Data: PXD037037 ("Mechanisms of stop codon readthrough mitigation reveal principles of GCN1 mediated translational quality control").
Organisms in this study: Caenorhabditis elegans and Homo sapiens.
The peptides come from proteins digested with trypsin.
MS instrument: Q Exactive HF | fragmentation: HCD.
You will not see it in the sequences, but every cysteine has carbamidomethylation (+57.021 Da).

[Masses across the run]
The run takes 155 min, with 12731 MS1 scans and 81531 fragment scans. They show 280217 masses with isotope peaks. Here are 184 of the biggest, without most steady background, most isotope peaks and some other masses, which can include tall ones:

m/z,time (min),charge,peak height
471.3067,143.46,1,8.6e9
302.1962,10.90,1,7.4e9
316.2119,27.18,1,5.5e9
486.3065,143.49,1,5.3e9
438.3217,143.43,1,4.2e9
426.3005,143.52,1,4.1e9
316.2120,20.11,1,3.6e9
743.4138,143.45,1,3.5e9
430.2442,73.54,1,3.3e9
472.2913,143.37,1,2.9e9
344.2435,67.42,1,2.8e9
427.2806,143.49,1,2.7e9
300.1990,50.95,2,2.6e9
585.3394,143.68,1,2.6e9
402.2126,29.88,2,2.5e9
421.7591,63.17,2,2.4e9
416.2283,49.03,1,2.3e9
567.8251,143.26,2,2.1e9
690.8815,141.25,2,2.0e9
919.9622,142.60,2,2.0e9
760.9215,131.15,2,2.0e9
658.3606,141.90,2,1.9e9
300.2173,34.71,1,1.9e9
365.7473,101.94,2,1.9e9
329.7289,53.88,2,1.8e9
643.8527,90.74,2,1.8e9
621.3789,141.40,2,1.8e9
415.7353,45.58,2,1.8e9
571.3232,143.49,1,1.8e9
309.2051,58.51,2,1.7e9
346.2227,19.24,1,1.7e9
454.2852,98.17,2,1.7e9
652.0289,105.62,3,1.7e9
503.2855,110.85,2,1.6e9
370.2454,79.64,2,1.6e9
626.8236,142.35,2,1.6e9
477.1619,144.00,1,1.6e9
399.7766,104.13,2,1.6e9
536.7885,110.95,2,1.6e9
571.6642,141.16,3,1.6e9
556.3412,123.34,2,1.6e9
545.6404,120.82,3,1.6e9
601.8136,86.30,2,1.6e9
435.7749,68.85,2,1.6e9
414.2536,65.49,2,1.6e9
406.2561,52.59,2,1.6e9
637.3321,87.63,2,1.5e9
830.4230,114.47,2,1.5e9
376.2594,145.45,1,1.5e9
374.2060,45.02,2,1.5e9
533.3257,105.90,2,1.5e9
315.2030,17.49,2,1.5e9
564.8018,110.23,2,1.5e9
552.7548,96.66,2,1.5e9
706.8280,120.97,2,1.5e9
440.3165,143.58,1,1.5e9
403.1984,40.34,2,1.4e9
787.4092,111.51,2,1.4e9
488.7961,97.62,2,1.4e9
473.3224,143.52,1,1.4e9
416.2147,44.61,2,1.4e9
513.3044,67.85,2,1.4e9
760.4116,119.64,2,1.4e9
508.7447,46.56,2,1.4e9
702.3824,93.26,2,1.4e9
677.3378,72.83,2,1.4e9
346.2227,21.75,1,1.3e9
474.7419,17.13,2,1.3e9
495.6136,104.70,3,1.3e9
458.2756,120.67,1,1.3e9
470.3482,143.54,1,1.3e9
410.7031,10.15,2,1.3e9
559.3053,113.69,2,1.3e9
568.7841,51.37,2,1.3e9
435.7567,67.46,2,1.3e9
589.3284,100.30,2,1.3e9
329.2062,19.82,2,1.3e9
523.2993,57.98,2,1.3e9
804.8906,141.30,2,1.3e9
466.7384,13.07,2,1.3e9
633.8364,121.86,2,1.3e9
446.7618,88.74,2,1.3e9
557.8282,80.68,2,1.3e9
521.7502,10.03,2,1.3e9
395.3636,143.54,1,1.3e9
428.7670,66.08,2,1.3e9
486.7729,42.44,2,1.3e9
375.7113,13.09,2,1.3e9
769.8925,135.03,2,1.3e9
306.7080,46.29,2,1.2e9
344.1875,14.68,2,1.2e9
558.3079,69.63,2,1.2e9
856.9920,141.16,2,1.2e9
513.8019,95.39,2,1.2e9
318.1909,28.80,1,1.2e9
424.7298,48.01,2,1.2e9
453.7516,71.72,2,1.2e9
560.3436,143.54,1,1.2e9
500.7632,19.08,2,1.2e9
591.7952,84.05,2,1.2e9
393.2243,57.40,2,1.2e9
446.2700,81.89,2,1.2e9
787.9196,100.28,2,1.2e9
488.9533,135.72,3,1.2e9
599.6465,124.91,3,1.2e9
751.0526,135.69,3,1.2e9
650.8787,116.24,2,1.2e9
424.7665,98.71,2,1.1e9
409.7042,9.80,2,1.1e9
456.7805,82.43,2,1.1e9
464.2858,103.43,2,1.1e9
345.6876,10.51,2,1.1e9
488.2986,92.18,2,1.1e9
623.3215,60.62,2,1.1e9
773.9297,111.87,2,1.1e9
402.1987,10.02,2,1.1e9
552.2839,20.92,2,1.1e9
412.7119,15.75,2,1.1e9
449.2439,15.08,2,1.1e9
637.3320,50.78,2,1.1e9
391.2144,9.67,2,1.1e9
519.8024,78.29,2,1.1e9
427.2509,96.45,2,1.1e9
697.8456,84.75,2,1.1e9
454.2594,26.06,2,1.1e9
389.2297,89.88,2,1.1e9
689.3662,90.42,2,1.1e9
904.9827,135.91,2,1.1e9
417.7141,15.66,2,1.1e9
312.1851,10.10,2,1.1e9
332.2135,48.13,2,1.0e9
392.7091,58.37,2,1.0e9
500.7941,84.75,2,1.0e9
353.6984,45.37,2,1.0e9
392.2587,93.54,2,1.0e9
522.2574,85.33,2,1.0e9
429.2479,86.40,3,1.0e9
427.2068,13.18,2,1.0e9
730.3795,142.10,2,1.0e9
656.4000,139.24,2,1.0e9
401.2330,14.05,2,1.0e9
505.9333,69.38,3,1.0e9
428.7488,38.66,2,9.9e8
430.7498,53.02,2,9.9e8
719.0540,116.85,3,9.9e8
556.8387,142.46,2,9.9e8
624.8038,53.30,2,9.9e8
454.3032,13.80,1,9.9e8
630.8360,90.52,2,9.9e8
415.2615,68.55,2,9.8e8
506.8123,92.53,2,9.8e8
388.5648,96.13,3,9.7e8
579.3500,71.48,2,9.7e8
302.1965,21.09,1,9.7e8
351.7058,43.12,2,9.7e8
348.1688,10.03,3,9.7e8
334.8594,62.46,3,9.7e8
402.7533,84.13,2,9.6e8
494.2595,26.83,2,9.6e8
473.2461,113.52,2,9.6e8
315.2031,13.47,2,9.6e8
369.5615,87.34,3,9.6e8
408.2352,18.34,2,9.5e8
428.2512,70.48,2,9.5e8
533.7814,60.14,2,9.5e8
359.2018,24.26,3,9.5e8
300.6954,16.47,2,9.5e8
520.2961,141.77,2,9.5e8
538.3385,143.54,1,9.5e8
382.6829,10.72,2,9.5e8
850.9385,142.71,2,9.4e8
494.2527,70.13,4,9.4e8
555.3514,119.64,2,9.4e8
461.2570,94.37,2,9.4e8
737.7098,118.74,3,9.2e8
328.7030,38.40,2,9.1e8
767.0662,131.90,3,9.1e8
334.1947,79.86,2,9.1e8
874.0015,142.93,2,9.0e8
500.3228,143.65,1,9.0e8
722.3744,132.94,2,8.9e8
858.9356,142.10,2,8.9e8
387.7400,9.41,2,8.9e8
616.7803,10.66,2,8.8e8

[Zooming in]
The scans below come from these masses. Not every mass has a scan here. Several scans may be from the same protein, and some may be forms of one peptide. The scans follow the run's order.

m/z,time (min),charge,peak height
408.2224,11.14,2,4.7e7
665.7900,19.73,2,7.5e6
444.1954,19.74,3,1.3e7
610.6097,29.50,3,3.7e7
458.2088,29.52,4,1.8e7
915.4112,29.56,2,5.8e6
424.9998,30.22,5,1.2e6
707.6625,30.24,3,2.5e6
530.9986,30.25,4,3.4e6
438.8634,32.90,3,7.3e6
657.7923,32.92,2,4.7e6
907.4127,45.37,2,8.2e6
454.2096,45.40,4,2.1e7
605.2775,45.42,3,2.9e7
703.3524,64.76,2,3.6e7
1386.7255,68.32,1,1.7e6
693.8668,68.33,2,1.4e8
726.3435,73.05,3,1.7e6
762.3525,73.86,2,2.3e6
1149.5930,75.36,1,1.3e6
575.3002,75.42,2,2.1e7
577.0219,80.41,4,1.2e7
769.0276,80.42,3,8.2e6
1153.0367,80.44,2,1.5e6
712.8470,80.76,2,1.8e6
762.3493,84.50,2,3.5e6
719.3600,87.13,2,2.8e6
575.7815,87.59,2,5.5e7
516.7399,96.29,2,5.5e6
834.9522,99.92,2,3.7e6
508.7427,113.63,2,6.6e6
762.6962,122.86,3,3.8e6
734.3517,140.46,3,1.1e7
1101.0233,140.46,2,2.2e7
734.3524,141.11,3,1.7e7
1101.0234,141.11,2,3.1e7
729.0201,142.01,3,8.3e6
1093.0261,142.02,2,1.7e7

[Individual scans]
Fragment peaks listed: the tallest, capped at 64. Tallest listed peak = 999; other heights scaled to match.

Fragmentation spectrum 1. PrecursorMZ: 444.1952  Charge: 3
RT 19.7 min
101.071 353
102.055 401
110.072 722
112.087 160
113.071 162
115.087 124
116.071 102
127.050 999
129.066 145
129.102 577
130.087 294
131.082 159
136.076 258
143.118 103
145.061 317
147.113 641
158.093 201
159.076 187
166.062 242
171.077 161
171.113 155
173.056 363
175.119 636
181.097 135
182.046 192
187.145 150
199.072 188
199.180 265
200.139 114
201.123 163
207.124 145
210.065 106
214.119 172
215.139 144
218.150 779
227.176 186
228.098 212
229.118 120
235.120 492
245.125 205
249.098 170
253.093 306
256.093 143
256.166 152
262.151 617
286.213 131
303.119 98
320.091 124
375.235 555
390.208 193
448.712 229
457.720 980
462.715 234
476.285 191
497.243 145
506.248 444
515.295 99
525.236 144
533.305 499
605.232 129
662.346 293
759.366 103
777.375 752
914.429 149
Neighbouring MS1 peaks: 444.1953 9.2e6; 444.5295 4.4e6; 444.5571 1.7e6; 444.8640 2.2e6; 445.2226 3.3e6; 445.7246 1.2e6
Leading candidate: GDM[Oxidation]PHDEGTLSR
Match probability: 99%
Protein: Calponin-like protein OV9M (clik-1, Q23050)
Peaks accounted for:
102.055  imm. E
110.072  imm. H
112.087  imm. R-17
131.082  internal GT-28
145.061  a2
158.093  y1-17
159.076  internal GT
173.056  b2
175.119  y1
187.145  internal TL-28
201.123  internal LS
207.124  internal PH-28
215.139  internal TL
235.120  internal PH
245.125  y2-17
253.093  internal HD
256.093  b3-64
262.151  y2
320.091  b3
375.235  y3
448.712  y8-18^2
457.720  y8^2
476.285  y4
497.243  y9-18^2
506.248  y9^2
515.295  y5-18
533.305  y5
605.232  b6-64
662.346  y6
759.366  y7-18
777.375  y7
914.429  y8

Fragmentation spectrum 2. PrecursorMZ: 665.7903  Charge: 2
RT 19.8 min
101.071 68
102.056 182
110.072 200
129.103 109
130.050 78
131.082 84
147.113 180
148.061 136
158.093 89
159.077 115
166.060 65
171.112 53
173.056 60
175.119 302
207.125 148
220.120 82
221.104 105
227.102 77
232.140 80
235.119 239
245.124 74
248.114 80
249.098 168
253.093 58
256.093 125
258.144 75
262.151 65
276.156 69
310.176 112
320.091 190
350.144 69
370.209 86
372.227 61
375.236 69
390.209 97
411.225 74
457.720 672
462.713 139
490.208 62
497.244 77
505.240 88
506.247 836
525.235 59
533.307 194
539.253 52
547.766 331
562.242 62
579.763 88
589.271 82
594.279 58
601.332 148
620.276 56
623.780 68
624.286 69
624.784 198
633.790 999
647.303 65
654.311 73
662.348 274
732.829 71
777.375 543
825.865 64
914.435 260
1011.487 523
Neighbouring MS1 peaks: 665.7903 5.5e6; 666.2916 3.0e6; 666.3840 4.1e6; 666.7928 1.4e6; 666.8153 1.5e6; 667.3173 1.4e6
Same neutral mass as scan 1, in a different charge state and at about the same time. Shared peaks include scan 1's y2, y3, y5, y6, y7, y8, y8^2 and y9^2.
Leading candidate: GDM[Oxidation]PHDEGTLSR
Match probability: 99%
Protein: Calponin-like protein OV9M (clik-1, Q23050)
Peaks accounted for:
102.056  imm. E
110.072  imm. H
131.082  internal GT-28
158.093  y1-17
159.077  internal GT
173.056  b2
175.119  y1
207.125  internal PH-28
235.119  internal PH
245.124  y2-17
253.093  internal HD
256.093  b3-64
262.151  y2
320.091  b3
350.144  internal PHD
375.236  y3
457.720  y8^2
490.208  b5-64
497.244  y9-18^2
506.247  y9^2
533.307  y5
547.766  y10-64^2
579.763  y10^2
633.790  p-64^2
662.348  y6
777.375  y7
914.435  y8
1011.487  y9

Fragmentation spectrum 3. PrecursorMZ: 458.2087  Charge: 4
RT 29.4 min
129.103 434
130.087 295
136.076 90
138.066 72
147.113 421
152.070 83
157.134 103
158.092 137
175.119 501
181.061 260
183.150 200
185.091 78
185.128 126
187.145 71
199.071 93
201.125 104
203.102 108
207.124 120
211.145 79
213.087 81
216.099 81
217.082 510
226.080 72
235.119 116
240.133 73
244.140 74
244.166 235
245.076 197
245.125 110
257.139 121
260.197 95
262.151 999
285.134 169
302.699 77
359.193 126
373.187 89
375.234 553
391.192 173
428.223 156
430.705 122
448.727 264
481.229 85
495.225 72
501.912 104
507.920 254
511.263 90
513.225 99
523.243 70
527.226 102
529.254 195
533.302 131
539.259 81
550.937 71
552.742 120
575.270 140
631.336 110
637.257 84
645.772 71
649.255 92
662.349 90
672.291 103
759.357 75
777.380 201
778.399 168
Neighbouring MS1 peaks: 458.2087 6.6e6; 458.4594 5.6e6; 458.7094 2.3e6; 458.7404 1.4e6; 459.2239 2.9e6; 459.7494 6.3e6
Compared with scan 2, the neutral mass is about 499.24 Da heavier. Shared peaks include that scan's y1, y2, y3, y5, y6 and y7. Moved by the same mass: scan 2's b2 to 672.291 (b6 here).
Leading candidate: DEVRGDM[Oxidation]PHDEGTLSR
Match probability: 99%
Protein: Calponin-like protein OV9M (clik-1, Q23050)
Peaks accounted for:
158.092  y1-17
175.119  y1
217.082  a2
244.140  y2-18
245.076  b2
245.125  y2-17
262.151  y2
359.193  internal GTLS
375.234  y3
428.223  internal VRGD
527.226  b9^2
529.254  y14^3
533.302  y5
539.259  b5-18
637.257  internal PHDEGT
649.255  b11^2
662.349  y6
672.291  b6
759.357  y7-18
777.380  y7

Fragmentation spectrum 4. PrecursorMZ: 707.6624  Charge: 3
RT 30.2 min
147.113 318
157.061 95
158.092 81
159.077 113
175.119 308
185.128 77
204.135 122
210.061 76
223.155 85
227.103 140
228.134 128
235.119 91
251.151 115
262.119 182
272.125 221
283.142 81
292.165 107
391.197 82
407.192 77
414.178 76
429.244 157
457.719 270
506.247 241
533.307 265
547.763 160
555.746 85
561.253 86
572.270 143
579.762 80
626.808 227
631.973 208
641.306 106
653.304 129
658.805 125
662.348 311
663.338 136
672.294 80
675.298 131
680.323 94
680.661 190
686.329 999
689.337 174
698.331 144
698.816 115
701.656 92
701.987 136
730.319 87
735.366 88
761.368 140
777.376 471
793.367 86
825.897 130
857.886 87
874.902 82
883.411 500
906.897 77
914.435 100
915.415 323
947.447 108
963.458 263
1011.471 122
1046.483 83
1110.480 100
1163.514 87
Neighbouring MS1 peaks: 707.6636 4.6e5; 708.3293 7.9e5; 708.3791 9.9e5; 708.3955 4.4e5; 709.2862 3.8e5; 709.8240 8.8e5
Relative to scan 3, this peptide measures about 291.16 Da heavier. The peaks in common include that scan's y1, y5, y6 and y7. Moved by the same mass: that scan's b6 to 963.458 (b8 here).
Leading candidate: YKDEVRGDM[Oxidation]PHDEGTLSR
Match probability: 99%
Protein: Calponin-like protein OV9M (clik-1, Q23050)
Peaks accounted for:
158.092  y1-17
175.119  y1
292.165  b2
407.192  b3
457.719  y8^2
506.247  y9^2
533.307  y5
547.763  y10-64^2
555.746  b9^2
572.270  y15^3
579.762  y10^2
653.304  y17^3
662.348  y6
686.329  p-64^3
701.656  p-18^3
701.987  p-17^3
730.319  b12^2
777.376  y7
793.367  y14^2
825.897  y15-64^2
857.886  y15^2
883.411  y16-64^2
906.897  y16-17^2
914.435  y8
915.415  y16^2
963.458  b8
1011.471  y9
1110.480  b9

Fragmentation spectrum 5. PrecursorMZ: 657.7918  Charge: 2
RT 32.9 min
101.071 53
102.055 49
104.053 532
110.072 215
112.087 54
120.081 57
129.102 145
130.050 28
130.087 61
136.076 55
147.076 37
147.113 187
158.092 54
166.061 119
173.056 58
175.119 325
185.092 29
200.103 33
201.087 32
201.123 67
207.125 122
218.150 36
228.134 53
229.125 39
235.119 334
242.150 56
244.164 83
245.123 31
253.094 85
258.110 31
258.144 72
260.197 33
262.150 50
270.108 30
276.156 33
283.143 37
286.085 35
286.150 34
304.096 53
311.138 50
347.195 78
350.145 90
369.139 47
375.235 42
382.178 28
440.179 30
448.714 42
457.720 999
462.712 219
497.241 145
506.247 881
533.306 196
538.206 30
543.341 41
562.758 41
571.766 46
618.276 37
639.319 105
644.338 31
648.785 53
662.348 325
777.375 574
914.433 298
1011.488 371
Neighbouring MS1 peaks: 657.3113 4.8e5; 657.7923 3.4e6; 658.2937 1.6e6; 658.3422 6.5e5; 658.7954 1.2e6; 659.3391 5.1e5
Compared with scan 1, the neutral mass is about 15.99 Da lighter. The peaks in common include that scan's y2, y3, y5, y6, y7, y8, y8^2 and y9^2. Moved by the same mass: that scan's b3 to 304.096.
Leading candidate: GDMPHDEGTLSR
Match probability: 99%
Protein: Calponin-like protein OV9M (clik-1, Q23050)
Peaks accounted for:
102.055  imm. E
104.053  imm. M
110.072  imm. H
112.087  imm. R-17
158.092  y1-17
173.056  b2
175.119  y1
201.123  internal LS
207.125  internal PH-28
235.119  internal PH
245.123  y2-17
253.094  internal HD
262.150  y2
286.085  b3-18
304.096  b3
350.145  internal PHD
375.235  y3
448.714  y8-18^2
457.720  y8^2
497.241  y9-18^2
506.247  y9^2
533.306  y5
538.206  b5
562.758  y10-18^2
571.766  y10^2
644.338  y6-18
648.785  p-18^2
662.348  y6
777.375  y7
914.433  y8
1011.488  y9

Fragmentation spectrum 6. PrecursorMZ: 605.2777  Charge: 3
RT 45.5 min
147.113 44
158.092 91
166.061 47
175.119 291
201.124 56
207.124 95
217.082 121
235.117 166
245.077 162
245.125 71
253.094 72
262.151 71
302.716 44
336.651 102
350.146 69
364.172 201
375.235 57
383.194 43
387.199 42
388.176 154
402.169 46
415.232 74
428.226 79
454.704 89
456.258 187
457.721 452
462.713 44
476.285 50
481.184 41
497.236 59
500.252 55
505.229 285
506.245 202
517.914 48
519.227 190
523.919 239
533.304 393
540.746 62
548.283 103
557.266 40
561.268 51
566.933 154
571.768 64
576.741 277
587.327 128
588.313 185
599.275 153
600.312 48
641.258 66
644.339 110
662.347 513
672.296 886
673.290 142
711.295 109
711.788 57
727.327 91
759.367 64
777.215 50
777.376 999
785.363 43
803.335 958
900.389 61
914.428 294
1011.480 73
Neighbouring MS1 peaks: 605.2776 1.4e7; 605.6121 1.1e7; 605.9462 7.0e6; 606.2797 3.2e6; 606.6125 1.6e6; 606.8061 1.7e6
Compared with scan 3, this peptide measures about 15.99 Da lighter. Shared peaks include scan 3's b2, b6, y1, y2, y3, y5, y6 and y7. Shifted by that mass, divided by the ion's charge: that scan's b9^2 to 519.227, b11^2 to 641.258, y14^3 to 523.919.
Leading candidate: DEVRGDMPHDEGTLSR
Match probability: 99%
Protein: Calponin-like protein OV9M (clik-1, Q23050)
Peaks accounted for:
158.092  y1-17
175.119  y1
201.124  internal LS
207.124  internal PH-28
217.082  a2
235.117  internal PH
245.077  b2
245.125  y2-17
253.094  internal HD
262.151  y2
336.651  b6^2
350.146  internal PHD
375.235  y3
402.169  b7^2
428.226  internal VRGD
457.721  y8^2
476.285  y4
481.184  internal DMPH
497.236  y9-18^2
500.252  b4
506.245  y9^2
519.227  b9^2
523.919  y14^3
533.304  y5
557.266  b5
566.933  y15^3
571.768  y10^2
576.741  b10^2
599.275  p-18^3
641.258  b11^2
644.339  y6-18
662.347  y6
672.296  b6
711.295  b13-18^2
711.788  b13-17^2
727.327  y13-17^2
759.367  y7-18
777.376  y7
803.335  b7
900.389  b8
914.428  y8
1011.480  y9

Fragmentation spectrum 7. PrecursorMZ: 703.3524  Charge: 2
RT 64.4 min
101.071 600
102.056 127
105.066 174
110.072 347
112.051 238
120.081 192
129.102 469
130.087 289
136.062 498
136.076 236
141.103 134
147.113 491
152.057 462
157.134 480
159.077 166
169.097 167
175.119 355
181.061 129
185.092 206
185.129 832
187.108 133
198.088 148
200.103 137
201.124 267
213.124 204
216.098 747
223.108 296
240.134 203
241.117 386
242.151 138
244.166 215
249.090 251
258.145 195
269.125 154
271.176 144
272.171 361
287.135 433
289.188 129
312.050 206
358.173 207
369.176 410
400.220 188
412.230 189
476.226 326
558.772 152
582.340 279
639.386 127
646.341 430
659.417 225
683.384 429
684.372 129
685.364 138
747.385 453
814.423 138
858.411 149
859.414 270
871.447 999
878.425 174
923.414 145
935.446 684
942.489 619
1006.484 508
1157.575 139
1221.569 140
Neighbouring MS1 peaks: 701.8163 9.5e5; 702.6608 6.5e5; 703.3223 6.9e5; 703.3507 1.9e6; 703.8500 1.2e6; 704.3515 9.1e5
Leading candidate: LASQAGMTGIGM[Oxidation]PR
Match probability: 99%
Protein: Calponin-like protein OV9M (clik-1, Q23050)
Peaks accounted for:
101.071  imm. Q
157.134  a2
175.119  y1
185.129  b2
244.166  a3
269.125  internal ASQ-18
272.171  y2
287.135  internal ASQ
358.173  internal ASQA
400.220  b4
412.230  y4-64
476.226  y4
558.772  y11-18^2
582.340  y6-64
646.341  y6
683.384  y7-64
747.385  y7
814.423  y8-64
871.447  y9-64
878.425  y8
935.446  y9
942.489  y10-64
1006.484  y10
1157.575  y12-64
1221.569  y12

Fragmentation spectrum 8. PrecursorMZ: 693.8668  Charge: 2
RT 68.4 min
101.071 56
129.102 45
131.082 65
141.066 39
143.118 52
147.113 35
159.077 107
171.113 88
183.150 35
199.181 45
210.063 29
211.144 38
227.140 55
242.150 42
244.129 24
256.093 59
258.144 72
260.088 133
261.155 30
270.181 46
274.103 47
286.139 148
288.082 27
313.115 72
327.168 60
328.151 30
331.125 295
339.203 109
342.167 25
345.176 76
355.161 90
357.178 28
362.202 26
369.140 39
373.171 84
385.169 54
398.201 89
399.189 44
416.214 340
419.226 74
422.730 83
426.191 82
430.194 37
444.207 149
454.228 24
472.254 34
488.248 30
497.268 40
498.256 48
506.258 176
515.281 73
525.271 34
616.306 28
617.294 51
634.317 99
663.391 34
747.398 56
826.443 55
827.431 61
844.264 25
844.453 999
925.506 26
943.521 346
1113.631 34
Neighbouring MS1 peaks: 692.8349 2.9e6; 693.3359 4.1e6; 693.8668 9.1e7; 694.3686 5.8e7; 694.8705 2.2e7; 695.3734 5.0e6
Leading candidate: ASDGIVPLQSGTNK
Match probability: 99%
Protein: Calponin-like protein OV9M (clik-1, Q23050)
Peaks accounted for:
101.071  imm. Q
129.102  y1-18
131.082  a2
141.066  b2-18
143.118  internal GI-28
147.113  y1
159.077  b2
171.113  internal GI
183.150  internal PL-28
211.144  internal PL
242.150  internal LQ
244.129  y2-17
256.093  b3-18
260.088  internal SDG
261.155  y2
270.181  internal GIV
274.103  b3
286.139  internal DGI
313.115  b4-18
331.125  b4
339.203  internal PLQ
345.176  y3-17
362.202  y3
373.171  internal SDGI
416.214  a5
419.226  y4
422.730  y8^2
444.207  b5
488.248  y5-18
506.258  y5
525.271  b6-18
616.306  y6-18
617.294  y6-17
634.317  y6
747.398  y7
826.443  y8-18
827.431  y8-17
844.453  y8
925.506  y9-18
943.521  y9
1113.631  y11

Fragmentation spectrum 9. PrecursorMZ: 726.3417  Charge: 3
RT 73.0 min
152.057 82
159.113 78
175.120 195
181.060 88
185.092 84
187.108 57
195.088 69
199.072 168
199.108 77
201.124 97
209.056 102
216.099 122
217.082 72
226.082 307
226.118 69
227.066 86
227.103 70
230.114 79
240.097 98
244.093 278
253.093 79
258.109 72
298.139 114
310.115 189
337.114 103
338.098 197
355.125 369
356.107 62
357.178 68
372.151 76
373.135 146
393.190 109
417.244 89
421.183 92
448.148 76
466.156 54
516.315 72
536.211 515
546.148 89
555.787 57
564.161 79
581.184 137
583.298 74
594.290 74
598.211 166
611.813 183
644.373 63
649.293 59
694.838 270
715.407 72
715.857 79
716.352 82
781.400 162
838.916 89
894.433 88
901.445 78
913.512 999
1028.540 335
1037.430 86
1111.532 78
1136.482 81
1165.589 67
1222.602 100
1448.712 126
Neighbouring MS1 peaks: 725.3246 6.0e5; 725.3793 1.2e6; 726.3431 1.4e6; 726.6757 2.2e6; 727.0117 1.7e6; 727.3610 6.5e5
Leading candidate: ENEQDIPEGHDPTAQVIER
Match probability: 99%
Protein: Poly [ADP-ribose] polymerase 1 (parp-1, Q9N4H4)
Peaks accounted for:
175.120  y1
195.088  internal GH
199.108  internal PT
216.099  a2
226.082  b2-18
227.066  b2-17
227.103  internal PE
230.114  internal EQ-28
240.097  internal EQ-18
244.093  b2
253.093  internal HD
258.109  internal EQ
310.115  internal GHD
355.125  b3-18
356.107  b3-17
357.178  internal QDI
372.151  internal NEQ
373.135  b3
417.244  y3
421.183  internal PEGH
516.315  y4
536.211  internal PEGHD
583.298  y10^2
598.211  b5-18
611.813  y11^2
644.373  y5
715.407  y6
715.857  y13-18^2
716.352  y13-17^2
781.400  y14^2
838.916  y15^2
894.433  y16-17^2
913.512  y8
1028.540  y9
1165.589  y10
1222.602  y11
1448.712  y13

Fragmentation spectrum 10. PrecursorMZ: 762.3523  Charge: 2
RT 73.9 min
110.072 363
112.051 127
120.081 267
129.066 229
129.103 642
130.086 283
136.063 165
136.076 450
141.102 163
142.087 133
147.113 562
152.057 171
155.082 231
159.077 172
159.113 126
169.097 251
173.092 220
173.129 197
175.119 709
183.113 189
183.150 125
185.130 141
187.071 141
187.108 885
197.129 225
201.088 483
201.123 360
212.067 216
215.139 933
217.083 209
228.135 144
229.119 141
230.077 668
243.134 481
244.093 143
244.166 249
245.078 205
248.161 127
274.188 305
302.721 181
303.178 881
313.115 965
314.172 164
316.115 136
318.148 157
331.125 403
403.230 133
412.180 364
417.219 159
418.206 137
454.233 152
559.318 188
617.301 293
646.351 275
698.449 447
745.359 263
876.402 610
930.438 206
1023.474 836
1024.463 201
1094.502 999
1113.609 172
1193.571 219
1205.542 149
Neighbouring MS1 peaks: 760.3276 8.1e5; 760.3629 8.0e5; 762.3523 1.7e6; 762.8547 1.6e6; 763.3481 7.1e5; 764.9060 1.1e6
Leading candidate: N[Deamidated]NTVAFMQAQDQR
Match probability: 50%
Alternative assignments: NN[Deamidated]TVAFMQAQDQR (50%)
The fragments leave the site open.
Protein: Calponin-like protein OV9M (clik-1, Q23050)
Peaks accounted for, assuming the first:
120.081  imm. F
175.119  y1
212.067  b2-18
230.077  b2
303.178  y2
313.115  b3-18
331.125  b3
412.180  b4-18
418.206  y3
617.301  y5
745.359  y6
876.402  y7
1023.474  y8
1094.502  y9
1193.571  y10

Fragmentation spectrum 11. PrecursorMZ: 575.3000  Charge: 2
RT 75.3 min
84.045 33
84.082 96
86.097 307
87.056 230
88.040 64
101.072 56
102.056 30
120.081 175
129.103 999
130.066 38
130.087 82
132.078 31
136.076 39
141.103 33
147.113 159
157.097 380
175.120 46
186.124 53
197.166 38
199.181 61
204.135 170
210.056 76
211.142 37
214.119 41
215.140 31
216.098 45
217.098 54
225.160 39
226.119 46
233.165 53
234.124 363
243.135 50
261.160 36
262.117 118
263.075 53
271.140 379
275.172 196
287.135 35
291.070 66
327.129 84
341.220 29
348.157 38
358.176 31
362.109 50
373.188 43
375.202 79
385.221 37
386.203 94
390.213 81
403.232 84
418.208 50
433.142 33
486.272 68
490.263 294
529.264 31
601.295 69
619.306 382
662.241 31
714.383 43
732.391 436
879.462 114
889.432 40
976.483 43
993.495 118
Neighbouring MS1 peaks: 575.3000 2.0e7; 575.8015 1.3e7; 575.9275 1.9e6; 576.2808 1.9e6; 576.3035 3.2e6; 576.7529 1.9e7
Leading candidate: GVNFLESQAGK
Match probability: 99%
Protein: Calponin-like protein OV9M (clik-1, Q23050)
Peaks accounted for:
84.045  imm. E-18
84.082  imm. K-17
86.097  imm. L/I
87.056  imm. N
101.072  imm. Q
102.056  imm. E
120.081  imm. F
129.103  a2
130.087  y1-17
147.113  y1
157.097  b2
186.124  y2-18
204.135  y2
214.119  internal VN
215.140  internal LE-28
216.098  internal SQ
233.165  internal FL-28
234.124  internal NF-28
243.135  internal LE
261.160  internal FL
262.117  internal NF
271.140  b3
275.172  y3
287.135  internal SQA
375.202  internal NFL
385.221  y4-18
386.203  y4-17
390.213  a4
403.232  y4
418.208  b4
490.263  y5
601.295  y6-18
619.306  y6
714.383  y7-18
732.391  y7
879.462  y8
976.483  y9-17
993.495  y9

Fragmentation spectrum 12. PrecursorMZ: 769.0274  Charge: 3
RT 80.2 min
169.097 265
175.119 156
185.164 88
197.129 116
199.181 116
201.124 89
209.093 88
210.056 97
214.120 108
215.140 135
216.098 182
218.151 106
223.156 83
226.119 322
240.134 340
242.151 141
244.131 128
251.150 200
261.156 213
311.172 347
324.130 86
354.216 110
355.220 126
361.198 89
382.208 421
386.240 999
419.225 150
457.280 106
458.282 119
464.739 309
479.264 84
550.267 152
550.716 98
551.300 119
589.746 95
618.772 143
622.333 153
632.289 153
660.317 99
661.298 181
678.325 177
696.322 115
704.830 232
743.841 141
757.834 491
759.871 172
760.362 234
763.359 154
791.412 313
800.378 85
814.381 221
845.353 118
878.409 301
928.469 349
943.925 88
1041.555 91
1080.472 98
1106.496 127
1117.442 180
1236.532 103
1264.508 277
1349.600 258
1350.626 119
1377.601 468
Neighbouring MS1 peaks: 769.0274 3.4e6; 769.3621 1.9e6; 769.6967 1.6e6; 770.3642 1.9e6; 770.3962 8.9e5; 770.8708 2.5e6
Leading candidate: TNDQDRDSQGFIHLQMGTNK
Match probability: 99%
Protein: Calponin-like protein OV9M (clik-1, Q23050)
Peaks accounted for:
216.098  b2
244.131  y2-17
261.156  y2
419.225  y4
464.739  y8^2
550.267  y5
550.716  b10-17^2
660.317  y6-18
661.298  y6-17
678.325  y6
757.834  b13^2
763.359  p-17^3
791.412  y7
814.381  b14^2
845.353  b7
878.409  b15^2
928.469  y8
943.925  b16^2
1041.555  y9
1117.442  b10
1236.532  a11
1264.508  b11
1377.601  b12

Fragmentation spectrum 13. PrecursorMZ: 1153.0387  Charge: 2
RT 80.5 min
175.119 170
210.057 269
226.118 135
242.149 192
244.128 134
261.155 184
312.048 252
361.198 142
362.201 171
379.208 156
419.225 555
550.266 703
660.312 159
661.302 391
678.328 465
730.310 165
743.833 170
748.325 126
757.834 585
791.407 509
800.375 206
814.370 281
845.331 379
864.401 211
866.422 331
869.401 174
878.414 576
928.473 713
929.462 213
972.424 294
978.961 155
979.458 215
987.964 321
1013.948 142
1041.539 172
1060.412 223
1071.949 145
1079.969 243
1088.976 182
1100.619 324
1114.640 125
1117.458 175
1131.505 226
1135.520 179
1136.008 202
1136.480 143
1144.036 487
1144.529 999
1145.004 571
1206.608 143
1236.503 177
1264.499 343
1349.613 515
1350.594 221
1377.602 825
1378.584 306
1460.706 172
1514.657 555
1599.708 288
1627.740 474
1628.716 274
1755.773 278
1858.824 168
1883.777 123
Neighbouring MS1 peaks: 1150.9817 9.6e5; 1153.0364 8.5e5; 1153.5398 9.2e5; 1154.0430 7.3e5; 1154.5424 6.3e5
Same neutral mass as scan 12, at another charge and at about the same time. Shared peaks include that scan's b15^2, y2, y4, y5, y6, y7, y8 and y9.
Leading candidate: TNDQDRDSQGFIHLQMGTNK
Match probability: 99%
Protein: Calponin-like protein OV9M (clik-1, Q23050)
Peaks accounted for:
242.149  internal LQ
244.128  y2-17
261.155  y2
362.201  y3
379.208  internal HLQ
419.225  y4
550.266  y5
660.312  y6-18
661.302  y6-17
678.328  y6
730.310  b6
757.834  b13^2
791.407  y7
814.370  b14^2
845.331  b7
866.422  y15^2
869.401  b15-18^2
878.414  b15^2
928.473  y8
972.424  b17^2
978.961  y17-18^2
979.458  y17-17^2
987.964  y17^2
1013.948  b18-18^2
1041.539  y9
1060.412  b9
1079.969  b19^2
1117.458  b10
1144.036  p-18^2
1144.529  p-17^2
1264.499  b11
1377.602  b12
1460.706  y13
1514.657  b13
1627.740  b14
1755.773  b15

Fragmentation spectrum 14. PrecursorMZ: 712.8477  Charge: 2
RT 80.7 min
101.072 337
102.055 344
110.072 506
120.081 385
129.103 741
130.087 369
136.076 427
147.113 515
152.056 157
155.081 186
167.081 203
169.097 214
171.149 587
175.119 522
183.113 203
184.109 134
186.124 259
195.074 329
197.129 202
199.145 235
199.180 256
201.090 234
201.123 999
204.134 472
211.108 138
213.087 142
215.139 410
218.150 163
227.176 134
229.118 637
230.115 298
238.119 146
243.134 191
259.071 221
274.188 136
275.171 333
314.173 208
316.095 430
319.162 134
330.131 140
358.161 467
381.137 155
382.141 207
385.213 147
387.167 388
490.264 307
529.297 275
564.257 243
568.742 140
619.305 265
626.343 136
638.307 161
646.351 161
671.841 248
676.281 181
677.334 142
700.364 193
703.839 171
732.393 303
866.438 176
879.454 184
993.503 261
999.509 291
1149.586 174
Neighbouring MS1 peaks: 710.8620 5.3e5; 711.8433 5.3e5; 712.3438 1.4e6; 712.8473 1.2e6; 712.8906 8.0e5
Relative to scan 11, this peptide measures about 275.10 Da heavier. The peaks in common include scan 11's y1, y2, y3, y5, y6, y7, y8 and y9.
Leading candidate: QM[Oxidation]GVNFLESQAGK
Match probability: 99%
Protein: Calponin-like protein OV9M (clik-1, Q23050)
Peaks accounted for:
101.072  a1
102.055  imm. E
120.081  imm. F
129.103  y1-18
130.087  y1-17
147.113  y1
186.124  y2-18
204.134  y2
259.071  b2-17
275.171  y3
316.095  b3-17
490.264  y5
619.305  y6
676.281  b6-17
703.839  p-18^2
732.393  y7
879.454  y8
993.503  y9
1149.586  y11

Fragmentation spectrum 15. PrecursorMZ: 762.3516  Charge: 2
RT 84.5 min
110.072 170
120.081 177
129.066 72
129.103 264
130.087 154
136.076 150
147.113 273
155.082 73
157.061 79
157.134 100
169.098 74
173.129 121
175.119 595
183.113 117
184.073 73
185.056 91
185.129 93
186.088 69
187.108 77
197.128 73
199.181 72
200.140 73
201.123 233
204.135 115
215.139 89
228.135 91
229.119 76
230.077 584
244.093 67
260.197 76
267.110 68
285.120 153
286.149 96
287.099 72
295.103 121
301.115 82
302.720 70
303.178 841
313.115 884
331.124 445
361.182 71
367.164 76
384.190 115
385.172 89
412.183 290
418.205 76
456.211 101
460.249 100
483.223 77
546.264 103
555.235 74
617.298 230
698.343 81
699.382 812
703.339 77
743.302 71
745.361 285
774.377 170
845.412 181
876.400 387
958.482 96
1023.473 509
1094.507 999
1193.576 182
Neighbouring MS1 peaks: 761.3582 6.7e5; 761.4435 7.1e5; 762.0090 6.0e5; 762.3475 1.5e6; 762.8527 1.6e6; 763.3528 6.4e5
Leading candidate: N[Deamidated]NTVAFMQAQDQR
Match probability: 50%
Alternative assignments: NN[Deamidated]TVAFMQAQDQR (50%)
The fragments leave the site open.
Protein: Calponin-like protein OV9M (clik-1, Q23050)
Peaks accounted for, assuming the first:
120.081  imm. F
173.129  internal TV-28
175.119  y1
183.113  internal TV-18
201.123  internal TV
230.077  b2
244.093  internal QD
286.149  y2-17
303.178  y2
313.115  b3-18
331.124  b3
412.183  b4-18
418.205  y3
483.223  b5-18
546.264  y4
617.298  y5
745.361  y6
876.400  y7
1023.473  y8
1094.507  y9
1193.576  y10

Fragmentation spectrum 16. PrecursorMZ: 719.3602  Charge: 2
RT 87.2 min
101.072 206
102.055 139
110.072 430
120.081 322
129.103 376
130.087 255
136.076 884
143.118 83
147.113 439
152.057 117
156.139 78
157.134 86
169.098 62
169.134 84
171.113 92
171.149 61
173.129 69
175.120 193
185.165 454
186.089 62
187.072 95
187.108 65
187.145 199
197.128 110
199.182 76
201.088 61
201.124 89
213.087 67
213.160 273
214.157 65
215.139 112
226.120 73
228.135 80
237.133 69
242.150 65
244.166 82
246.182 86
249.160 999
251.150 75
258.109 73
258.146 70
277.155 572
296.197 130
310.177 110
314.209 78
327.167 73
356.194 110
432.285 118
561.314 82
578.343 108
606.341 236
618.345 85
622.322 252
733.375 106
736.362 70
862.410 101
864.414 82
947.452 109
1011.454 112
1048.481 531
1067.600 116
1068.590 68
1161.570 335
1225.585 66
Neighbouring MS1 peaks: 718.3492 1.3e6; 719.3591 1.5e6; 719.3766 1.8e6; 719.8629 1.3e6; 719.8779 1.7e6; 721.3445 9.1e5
Leading candidate: LYIGEEDGESVVK
Match probability: 99%
Protein: Poly [ADP-ribose] polymerase 1 (parp-1, Q9N4H4)
Peaks accounted for:
102.055  imm. E
129.103  y1-18
130.087  y1-17
136.076  imm. Y
143.118  internal IG-28
147.113  y1
169.098  internal SV-18
171.113  internal IG
187.072  internal GE
187.108  internal SV
246.182  y2
249.160  a2
277.155  b2
432.285  y4
618.345  y6
733.375  y7
862.410  y8
1048.481  y10
1161.570  y11
Likely interfering peptide: IVTIM[Oxidation]QNPSQYK [z=2] - b2 213.160, y2 310.177, b3 314.209, y5 622.322, y6 736.362, y8 1011.454, y10 1225.585

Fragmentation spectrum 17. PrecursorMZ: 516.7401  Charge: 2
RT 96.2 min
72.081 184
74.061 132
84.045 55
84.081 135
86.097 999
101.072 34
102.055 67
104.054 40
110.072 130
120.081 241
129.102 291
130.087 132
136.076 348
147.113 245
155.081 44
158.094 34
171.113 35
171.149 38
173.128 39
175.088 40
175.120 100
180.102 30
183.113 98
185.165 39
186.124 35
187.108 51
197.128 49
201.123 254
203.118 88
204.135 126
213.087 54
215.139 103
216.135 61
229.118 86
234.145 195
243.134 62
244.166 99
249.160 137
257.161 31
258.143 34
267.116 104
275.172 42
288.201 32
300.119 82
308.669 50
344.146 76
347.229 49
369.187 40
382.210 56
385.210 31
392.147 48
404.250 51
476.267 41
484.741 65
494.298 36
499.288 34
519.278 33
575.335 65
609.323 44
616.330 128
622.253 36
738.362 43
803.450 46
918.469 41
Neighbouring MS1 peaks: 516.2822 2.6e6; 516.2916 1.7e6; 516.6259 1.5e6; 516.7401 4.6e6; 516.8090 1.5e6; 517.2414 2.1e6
Leading candidate: M[Oxidation]FEDFLSK
Match probability: 80%
Alternative assignments: MYDEFLSK (15%)
Different peptides fit this precursor.
Protein: Enhancer of rudimentary homolog 2 (erh-2, Q20057), if the peptide is right
Peaks accounted for, assuming the first:
84.045  imm. E-18
84.081  imm. K-17
86.097  imm. L/I
102.055  imm. E
104.054  imm. M
120.081  imm. F
129.102  y1-18
130.087  y1-17
147.113  y1
216.135  y2-18
234.145  y2
267.116  a2
347.229  y3
392.147  internal FED
484.741  p-64^2
494.298  y4
609.323  y5
622.253  b5-64
738.362  y6

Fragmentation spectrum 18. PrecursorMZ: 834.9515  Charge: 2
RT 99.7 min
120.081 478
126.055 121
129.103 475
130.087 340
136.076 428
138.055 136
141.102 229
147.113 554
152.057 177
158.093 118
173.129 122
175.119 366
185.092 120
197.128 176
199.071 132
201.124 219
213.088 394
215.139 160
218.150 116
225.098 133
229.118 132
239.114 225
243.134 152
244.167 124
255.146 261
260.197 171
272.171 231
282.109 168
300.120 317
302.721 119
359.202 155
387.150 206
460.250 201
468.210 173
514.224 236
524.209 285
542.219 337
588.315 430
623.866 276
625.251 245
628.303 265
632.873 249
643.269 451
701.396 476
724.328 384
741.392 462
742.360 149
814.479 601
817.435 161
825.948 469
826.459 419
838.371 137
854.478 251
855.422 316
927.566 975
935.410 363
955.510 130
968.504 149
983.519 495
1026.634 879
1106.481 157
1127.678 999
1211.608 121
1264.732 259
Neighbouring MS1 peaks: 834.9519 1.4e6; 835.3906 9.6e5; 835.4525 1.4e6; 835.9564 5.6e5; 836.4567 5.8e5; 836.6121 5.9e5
Leading candidate: [Acetyl]-STSSHTVLLIQTSPR
Match probability: 99%
Protein: Enhancer of rudimentary homolog 2 (erh-2, Q20057)
Peaks accounted for:
158.093  y1-17
173.129  internal TV-28
175.119  y1
185.092  internal SP
201.124  internal TV
213.088  b2-18
225.098  internal SH
239.114  internal HT
255.146  y2-17
272.171  y2
300.120  b3-18
359.202  y3
387.150  b4-18
460.250  y4
514.224  a5
524.209  b5-18
542.219  b5
588.315  y5
623.866  y11-18^2
625.251  b6-18
632.873  y11^2
643.269  b6
701.396  y6
724.328  b7-18
814.479  y7
825.948  p-18^2
855.422  b8
927.566  y8
968.504  b9
1026.634  y9
1127.678  y10
1264.732  y11

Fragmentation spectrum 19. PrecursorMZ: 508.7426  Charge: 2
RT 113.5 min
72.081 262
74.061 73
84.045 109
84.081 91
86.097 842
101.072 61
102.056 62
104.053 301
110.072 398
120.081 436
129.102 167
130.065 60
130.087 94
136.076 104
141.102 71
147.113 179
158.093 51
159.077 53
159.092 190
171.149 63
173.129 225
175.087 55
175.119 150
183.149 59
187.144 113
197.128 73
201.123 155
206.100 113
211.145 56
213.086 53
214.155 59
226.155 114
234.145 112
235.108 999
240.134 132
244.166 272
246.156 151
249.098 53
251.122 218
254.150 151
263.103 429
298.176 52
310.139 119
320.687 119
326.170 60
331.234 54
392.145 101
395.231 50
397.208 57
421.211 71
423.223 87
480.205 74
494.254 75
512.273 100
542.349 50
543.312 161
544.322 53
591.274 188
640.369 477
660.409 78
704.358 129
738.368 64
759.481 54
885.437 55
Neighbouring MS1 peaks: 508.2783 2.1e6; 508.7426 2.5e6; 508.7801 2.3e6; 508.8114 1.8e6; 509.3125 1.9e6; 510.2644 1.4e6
Leading candidate: MFEDFLSK
Match probability: 95%
Protein: Enhancer of rudimentary homolog 2 (erh-2, Q20057)
Peaks accounted for:
84.045  imm. E-18
84.081  imm. K-17
86.097  imm. L/I
102.056  imm. E
104.053  imm. M
120.081  imm. F
129.102  y1-18
130.087  y1-17
147.113  y1
234.145  y2
251.122  a2
392.145  internal FED
738.368  y6
885.437  y7

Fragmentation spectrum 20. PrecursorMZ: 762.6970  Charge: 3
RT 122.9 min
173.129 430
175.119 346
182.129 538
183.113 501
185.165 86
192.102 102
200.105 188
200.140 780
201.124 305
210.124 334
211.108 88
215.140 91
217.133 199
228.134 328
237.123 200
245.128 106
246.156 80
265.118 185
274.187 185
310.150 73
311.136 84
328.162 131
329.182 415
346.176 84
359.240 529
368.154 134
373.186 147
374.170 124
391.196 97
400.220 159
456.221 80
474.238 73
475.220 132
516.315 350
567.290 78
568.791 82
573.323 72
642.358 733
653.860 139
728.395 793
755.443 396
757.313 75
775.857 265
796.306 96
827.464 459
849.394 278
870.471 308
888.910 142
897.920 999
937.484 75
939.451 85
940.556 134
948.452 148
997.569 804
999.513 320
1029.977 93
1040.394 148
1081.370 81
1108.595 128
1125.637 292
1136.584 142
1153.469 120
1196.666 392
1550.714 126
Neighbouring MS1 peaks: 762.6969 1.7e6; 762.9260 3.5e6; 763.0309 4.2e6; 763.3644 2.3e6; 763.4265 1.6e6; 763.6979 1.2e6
Leading candidate: QVYTPFTD[Dehydrated]DTHEDLPADIAR
Match probability: 35%
Alternative assignments: QVYTPFTDD[Dehydrated]THEDLPADIAR (35%); QVYTPFTDDT[Dehydrated]HEDLPADIAR (10%); QVYTPFT[Dehydrated]DDTHEDLPADIAR (10%)
The fragments leave the site open.
Protein: Calponin-like protein OV9M (clik-1, Q23050)
Peaks accounted for, assuming the first:
175.119  y1
200.140  a2
210.124  b2-18
211.108  b2-17
217.133  internal PF-28
228.134  b2
237.123  internal YT-28
245.128  internal PF
246.156  y2
265.118  internal YT
346.176  internal TPF
359.240  y3
368.154  internal THE
373.186  b3-18
374.170  b3-17
391.196  b3
474.238  b4-18
475.220  b4-17
568.791  y10^2
642.358  y6
755.443  y7
757.313  b13-18^2
775.857  y14^2
849.394  y15^2
870.471  y8
888.910  y16-18^2
897.920  y16^2
948.452  y17^2
999.513  y9
1029.977  y18^2
1550.714  y14

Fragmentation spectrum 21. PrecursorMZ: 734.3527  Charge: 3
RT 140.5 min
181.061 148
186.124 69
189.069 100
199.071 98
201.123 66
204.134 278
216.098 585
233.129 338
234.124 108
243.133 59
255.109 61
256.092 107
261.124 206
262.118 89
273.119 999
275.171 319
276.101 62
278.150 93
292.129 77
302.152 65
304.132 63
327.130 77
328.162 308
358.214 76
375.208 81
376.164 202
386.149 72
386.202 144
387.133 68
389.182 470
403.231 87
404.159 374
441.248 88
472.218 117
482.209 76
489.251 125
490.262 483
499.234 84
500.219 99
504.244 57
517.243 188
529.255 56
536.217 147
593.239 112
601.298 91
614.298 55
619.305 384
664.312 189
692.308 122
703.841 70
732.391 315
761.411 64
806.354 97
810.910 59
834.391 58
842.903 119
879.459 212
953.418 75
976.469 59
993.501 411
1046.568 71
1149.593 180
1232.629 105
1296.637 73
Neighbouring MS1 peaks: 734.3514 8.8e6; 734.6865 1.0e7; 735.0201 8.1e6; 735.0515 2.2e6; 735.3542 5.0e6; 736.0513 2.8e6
Relative to scan 14, this peptide measures about 776.36 Da heavier. The peaks in common include that scan's y2, y3, y5, y6, y7, y8, y9 and y11.
Leading candidate: SQGMIPYQM[Oxidation]GVNFLESQAGK
Match probability: 99%
Protein: Calponin-like protein OV9M (clik-1, Q23050)
Peaks accounted for:
186.124  y2-18
189.069  internal GM
199.071  b2-17
204.134  y2
216.098  b2
233.129  internal PY-28
234.124  internal NF-28
243.133  internal LE
255.109  b3-18
256.092  b3-17
261.124  internal PY
262.118  internal NF
273.119  b3
275.171  y3
276.101  internal QM[Oxidation]
292.129  internal YQ
302.152  internal GMI
304.132  internal M[Oxidation]GV
376.164  a4
386.149  b4-18
386.202  y4-17
387.133  b4-17
389.182  internal PYQ
403.231  y4
404.159  b4
489.251  a5
490.262  y5
499.234  b5-18
500.219  b5-17
504.244  internal NFLE
517.243  b5
536.217  internal PYQM[Oxidation]
593.239  internal PYQM[Oxidation]G
601.298  y6-18
614.298  b6
619.305  y6
692.308  internal PYQM[Oxidation]GV
703.841  y13-18^2
732.391  y7
810.910  y15-64^2
834.391  y15-17^2
842.903  y15^2
879.459  y8
976.469  y9-17
993.501  y9
1149.593  y11
1232.629  y12-64
1296.637  y12

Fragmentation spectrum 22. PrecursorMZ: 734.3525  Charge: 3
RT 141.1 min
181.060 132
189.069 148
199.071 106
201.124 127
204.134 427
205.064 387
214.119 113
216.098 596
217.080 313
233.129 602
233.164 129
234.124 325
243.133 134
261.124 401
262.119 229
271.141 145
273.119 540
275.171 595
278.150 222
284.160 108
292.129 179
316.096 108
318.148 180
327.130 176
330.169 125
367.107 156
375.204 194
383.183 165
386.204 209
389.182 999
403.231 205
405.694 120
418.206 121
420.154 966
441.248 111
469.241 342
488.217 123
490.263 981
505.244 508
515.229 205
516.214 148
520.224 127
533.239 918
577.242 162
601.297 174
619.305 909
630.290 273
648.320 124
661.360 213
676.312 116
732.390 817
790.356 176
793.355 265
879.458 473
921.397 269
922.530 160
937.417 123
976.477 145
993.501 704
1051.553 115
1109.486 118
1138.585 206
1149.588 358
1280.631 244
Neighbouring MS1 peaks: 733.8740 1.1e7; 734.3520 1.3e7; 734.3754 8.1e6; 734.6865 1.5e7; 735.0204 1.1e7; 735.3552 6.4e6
The same precursor as scan 21. A modification may sit on another residue here, which would move the fragments between the two sites. The peaks in common include scan 21's y3, y4, y5, y6, y7, y8, y9 and y11.
Leading candidate: SQGM[Oxidation]IPYQMGVNFLESQAGK
Match probability: 99%
Protein: Calponin-like protein OV9M (clik-1, Q23050)
Peaks accounted for:
189.069  internal MG
199.071  b2-17
204.134  y2
205.064  internal GM[Oxidation]
214.119  internal VN
216.098  b2
217.080  internal ES
233.129  internal PY-28
234.124  internal NF-28
243.133  internal LE
261.124  internal PY
262.119  internal NF
271.141  internal GVN
273.119  b3
275.171  y3
292.129  internal YQ
318.148  internal GM[Oxidation]I
330.169  internal LES
375.204  internal NFL
386.204  y4-17
389.182  internal PYQ
403.231  y4
418.206  internal GVNF
420.154  b4
469.241  b5-64
490.263  y5
505.244  a5
515.229  b5-18
516.214  b5-17
520.224  internal PYQM
533.239  b5
577.242  internal PYQMG
601.297  y6-18
619.305  y6
630.290  b6
676.312  internal PYQMGV
732.390  y7
793.355  b7
879.458  y8
976.477  y9-17
993.501  y9
1149.588  y11
1280.631  y12

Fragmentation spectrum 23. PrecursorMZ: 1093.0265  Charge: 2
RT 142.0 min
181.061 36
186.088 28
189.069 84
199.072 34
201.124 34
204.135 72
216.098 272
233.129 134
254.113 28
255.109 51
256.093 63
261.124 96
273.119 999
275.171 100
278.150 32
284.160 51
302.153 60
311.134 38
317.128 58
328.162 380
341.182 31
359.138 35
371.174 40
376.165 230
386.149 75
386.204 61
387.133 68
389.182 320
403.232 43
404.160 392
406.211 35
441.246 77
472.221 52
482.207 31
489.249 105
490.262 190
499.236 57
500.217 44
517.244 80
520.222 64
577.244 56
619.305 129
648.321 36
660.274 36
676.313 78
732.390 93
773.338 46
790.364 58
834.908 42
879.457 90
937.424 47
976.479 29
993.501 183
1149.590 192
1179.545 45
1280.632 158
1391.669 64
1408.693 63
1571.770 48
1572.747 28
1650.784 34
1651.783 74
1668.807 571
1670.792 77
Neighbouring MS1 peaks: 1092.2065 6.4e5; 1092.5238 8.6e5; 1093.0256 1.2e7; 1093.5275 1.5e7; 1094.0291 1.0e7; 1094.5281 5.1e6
Compared with scan 22, this peptide measures about 16.00 Da lighter. Shared peaks include scan 22's y4, y5, y6, y7, y8, y9, y11 and y12. Moved by the same mass: that scan's b4 to 404.160, b5 to 517.244.
Leading candidate: SQGMIPYQMGVNFLESQAGK
Match probability: 99%
Protein: Calponin-like protein OV9M (clik-1, Q23050)
Peaks accounted for:
186.088  internal QG
189.069  internal GM
199.072  b2-17
204.135  y2
216.098  b2
233.129  internal PY-28
255.109  b3-18
256.093  b3-17
261.124  internal PY
273.119  b3
275.171  y3
302.153  internal GMI
317.128  internal QGM
376.165  a4
386.149  b4-18
386.204  y4-17
387.133  b4-17
389.182  internal PYQ
403.232  y4
404.160  b4
489.249  a5
490.262  y5
499.236  b5-18
500.217  b5-17
517.244  b5
520.222  internal PYQM
577.244  internal PYQMG
619.305  y6
676.313  internal PYQMGV
732.390  y7
834.908  y15^2
879.457  y8
976.479  y9-17
993.501  y9
1149.590  y11
1280.632  y12
1391.669  y13-17
1408.693  y13
1650.784  y15-18
1651.783  y15-17
1668.807  y15

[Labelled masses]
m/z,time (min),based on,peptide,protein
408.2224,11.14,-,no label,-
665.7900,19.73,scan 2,GDM[Oxidation]PHDEGTLSR,clik-1
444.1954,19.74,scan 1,GDM[Oxidation]PHDEGTLSR,clik-1
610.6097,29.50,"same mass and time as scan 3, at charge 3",DEVRGDM[Oxidation]PHDEGTLSR,clik-1
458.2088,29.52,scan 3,DEVRGDM[Oxidation]PHDEGTLSR,clik-1
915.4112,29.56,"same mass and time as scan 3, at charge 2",DEVRGDM[Oxidation]PHDEGTLSR,clik-1
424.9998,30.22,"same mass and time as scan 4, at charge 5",YKDEVRGDM[Oxidation]PHDEGTLSR,clik-1
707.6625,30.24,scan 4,YKDEVRGDM[Oxidation]PHDEGTLSR,clik-1
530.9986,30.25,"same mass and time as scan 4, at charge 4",YKDEVRGDM[Oxidation]PHDEGTLSR,clik-1
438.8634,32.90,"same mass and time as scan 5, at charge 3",GDMPHDEGTLSR,clik-1
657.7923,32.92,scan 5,GDMPHDEGTLSR,clik-1
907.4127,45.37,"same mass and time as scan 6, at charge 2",DEVRGDMPHDEGTLSR,clik-1
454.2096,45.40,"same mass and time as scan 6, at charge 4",DEVRGDMPHDEGTLSR,clik-1
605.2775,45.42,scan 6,DEVRGDMPHDEGTLSR,clik-1
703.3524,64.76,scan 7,LASQAGMTGIGM[Oxidation]PR,clik-1
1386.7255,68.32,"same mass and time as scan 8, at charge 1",ASDGIVPLQSGTNK,clik-1
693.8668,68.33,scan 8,ASDGIVPLQSGTNK,clik-1
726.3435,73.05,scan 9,ENEQDIPEGHDPTAQVIER,parp-1
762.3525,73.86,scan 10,N[Deamidated]NTVAFMQAQDQR (site uncertain),clik-1
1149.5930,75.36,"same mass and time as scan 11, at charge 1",GVNFLESQAGK,clik-1
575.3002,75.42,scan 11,GVNFLESQAGK,clik-1
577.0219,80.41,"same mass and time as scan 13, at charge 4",TNDQDRDSQGFIHLQMGTNK,clik-1
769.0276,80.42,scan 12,TNDQDRDSQGFIHLQMGTNK,clik-1
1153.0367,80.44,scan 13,TNDQDRDSQGFIHLQMGTNK,clik-1
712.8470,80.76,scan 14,QM[Oxidation]GVNFLESQAGK,clik-1
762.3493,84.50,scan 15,N[Deamidated]NTVAFMQAQDQR (site uncertain),clik-1
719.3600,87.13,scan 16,LYIGEEDGESVVK,parp-1
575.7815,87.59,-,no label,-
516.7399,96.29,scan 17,M[Oxidation]FEDFLSK (uncertain),"erh-2, if the peptide is right"
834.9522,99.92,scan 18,[Acetyl]-STSSHTVLLIQTSPR,erh-2
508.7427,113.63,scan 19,MFEDFLSK,erh-2
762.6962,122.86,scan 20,QVYTPFTD[Dehydrated]DTHEDLPADIAR (site uncertain),clik-1
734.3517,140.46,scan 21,SQGMIPYQM[Oxidation]GVNFLESQAGK,clik-1
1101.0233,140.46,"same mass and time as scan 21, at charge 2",SQGMIPYQM[Oxidation]GVNFLESQAGK,clik-1
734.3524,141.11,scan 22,SQGM[Oxidation]IPYQMGVNFLESQAGK,clik-1
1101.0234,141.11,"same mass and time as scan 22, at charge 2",SQGM[Oxidation]IPYQMGVNFLESQAGK,clik-1
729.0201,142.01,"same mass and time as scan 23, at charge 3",SQGMIPYQMGVNFLESQAGK,clik-1
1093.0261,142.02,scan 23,SQGMIPYQMGVNFLESQAGK,clik-1

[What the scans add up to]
- Scans 1, 2, 3, 4, 5, 6, 7, 8, 10, 11, 12, 13, 14, 15, 20, 21, 22 and 23: 11 peptides of Calponin-like protein OV9M (clik-1, Q23050). These scans cover residues 196-223, 230-249, 269-286, 308-340 and 348-367 of its 406 residues.
- Scans 9 and 16: 2 peptides of Poly [ADP-ribose] polymerase 1 (parp-1, Q9N4H4). These scans cover residues 298-316 and 394-406 of its 945 residues.
- Scans 18 and 19: 2 peptides of Enhancer of rudimentary homolog 2 (erh-2, Q20057). These scans cover residues 2-16 and 38-45 of its 113 residues. Scan 17 may belong here too.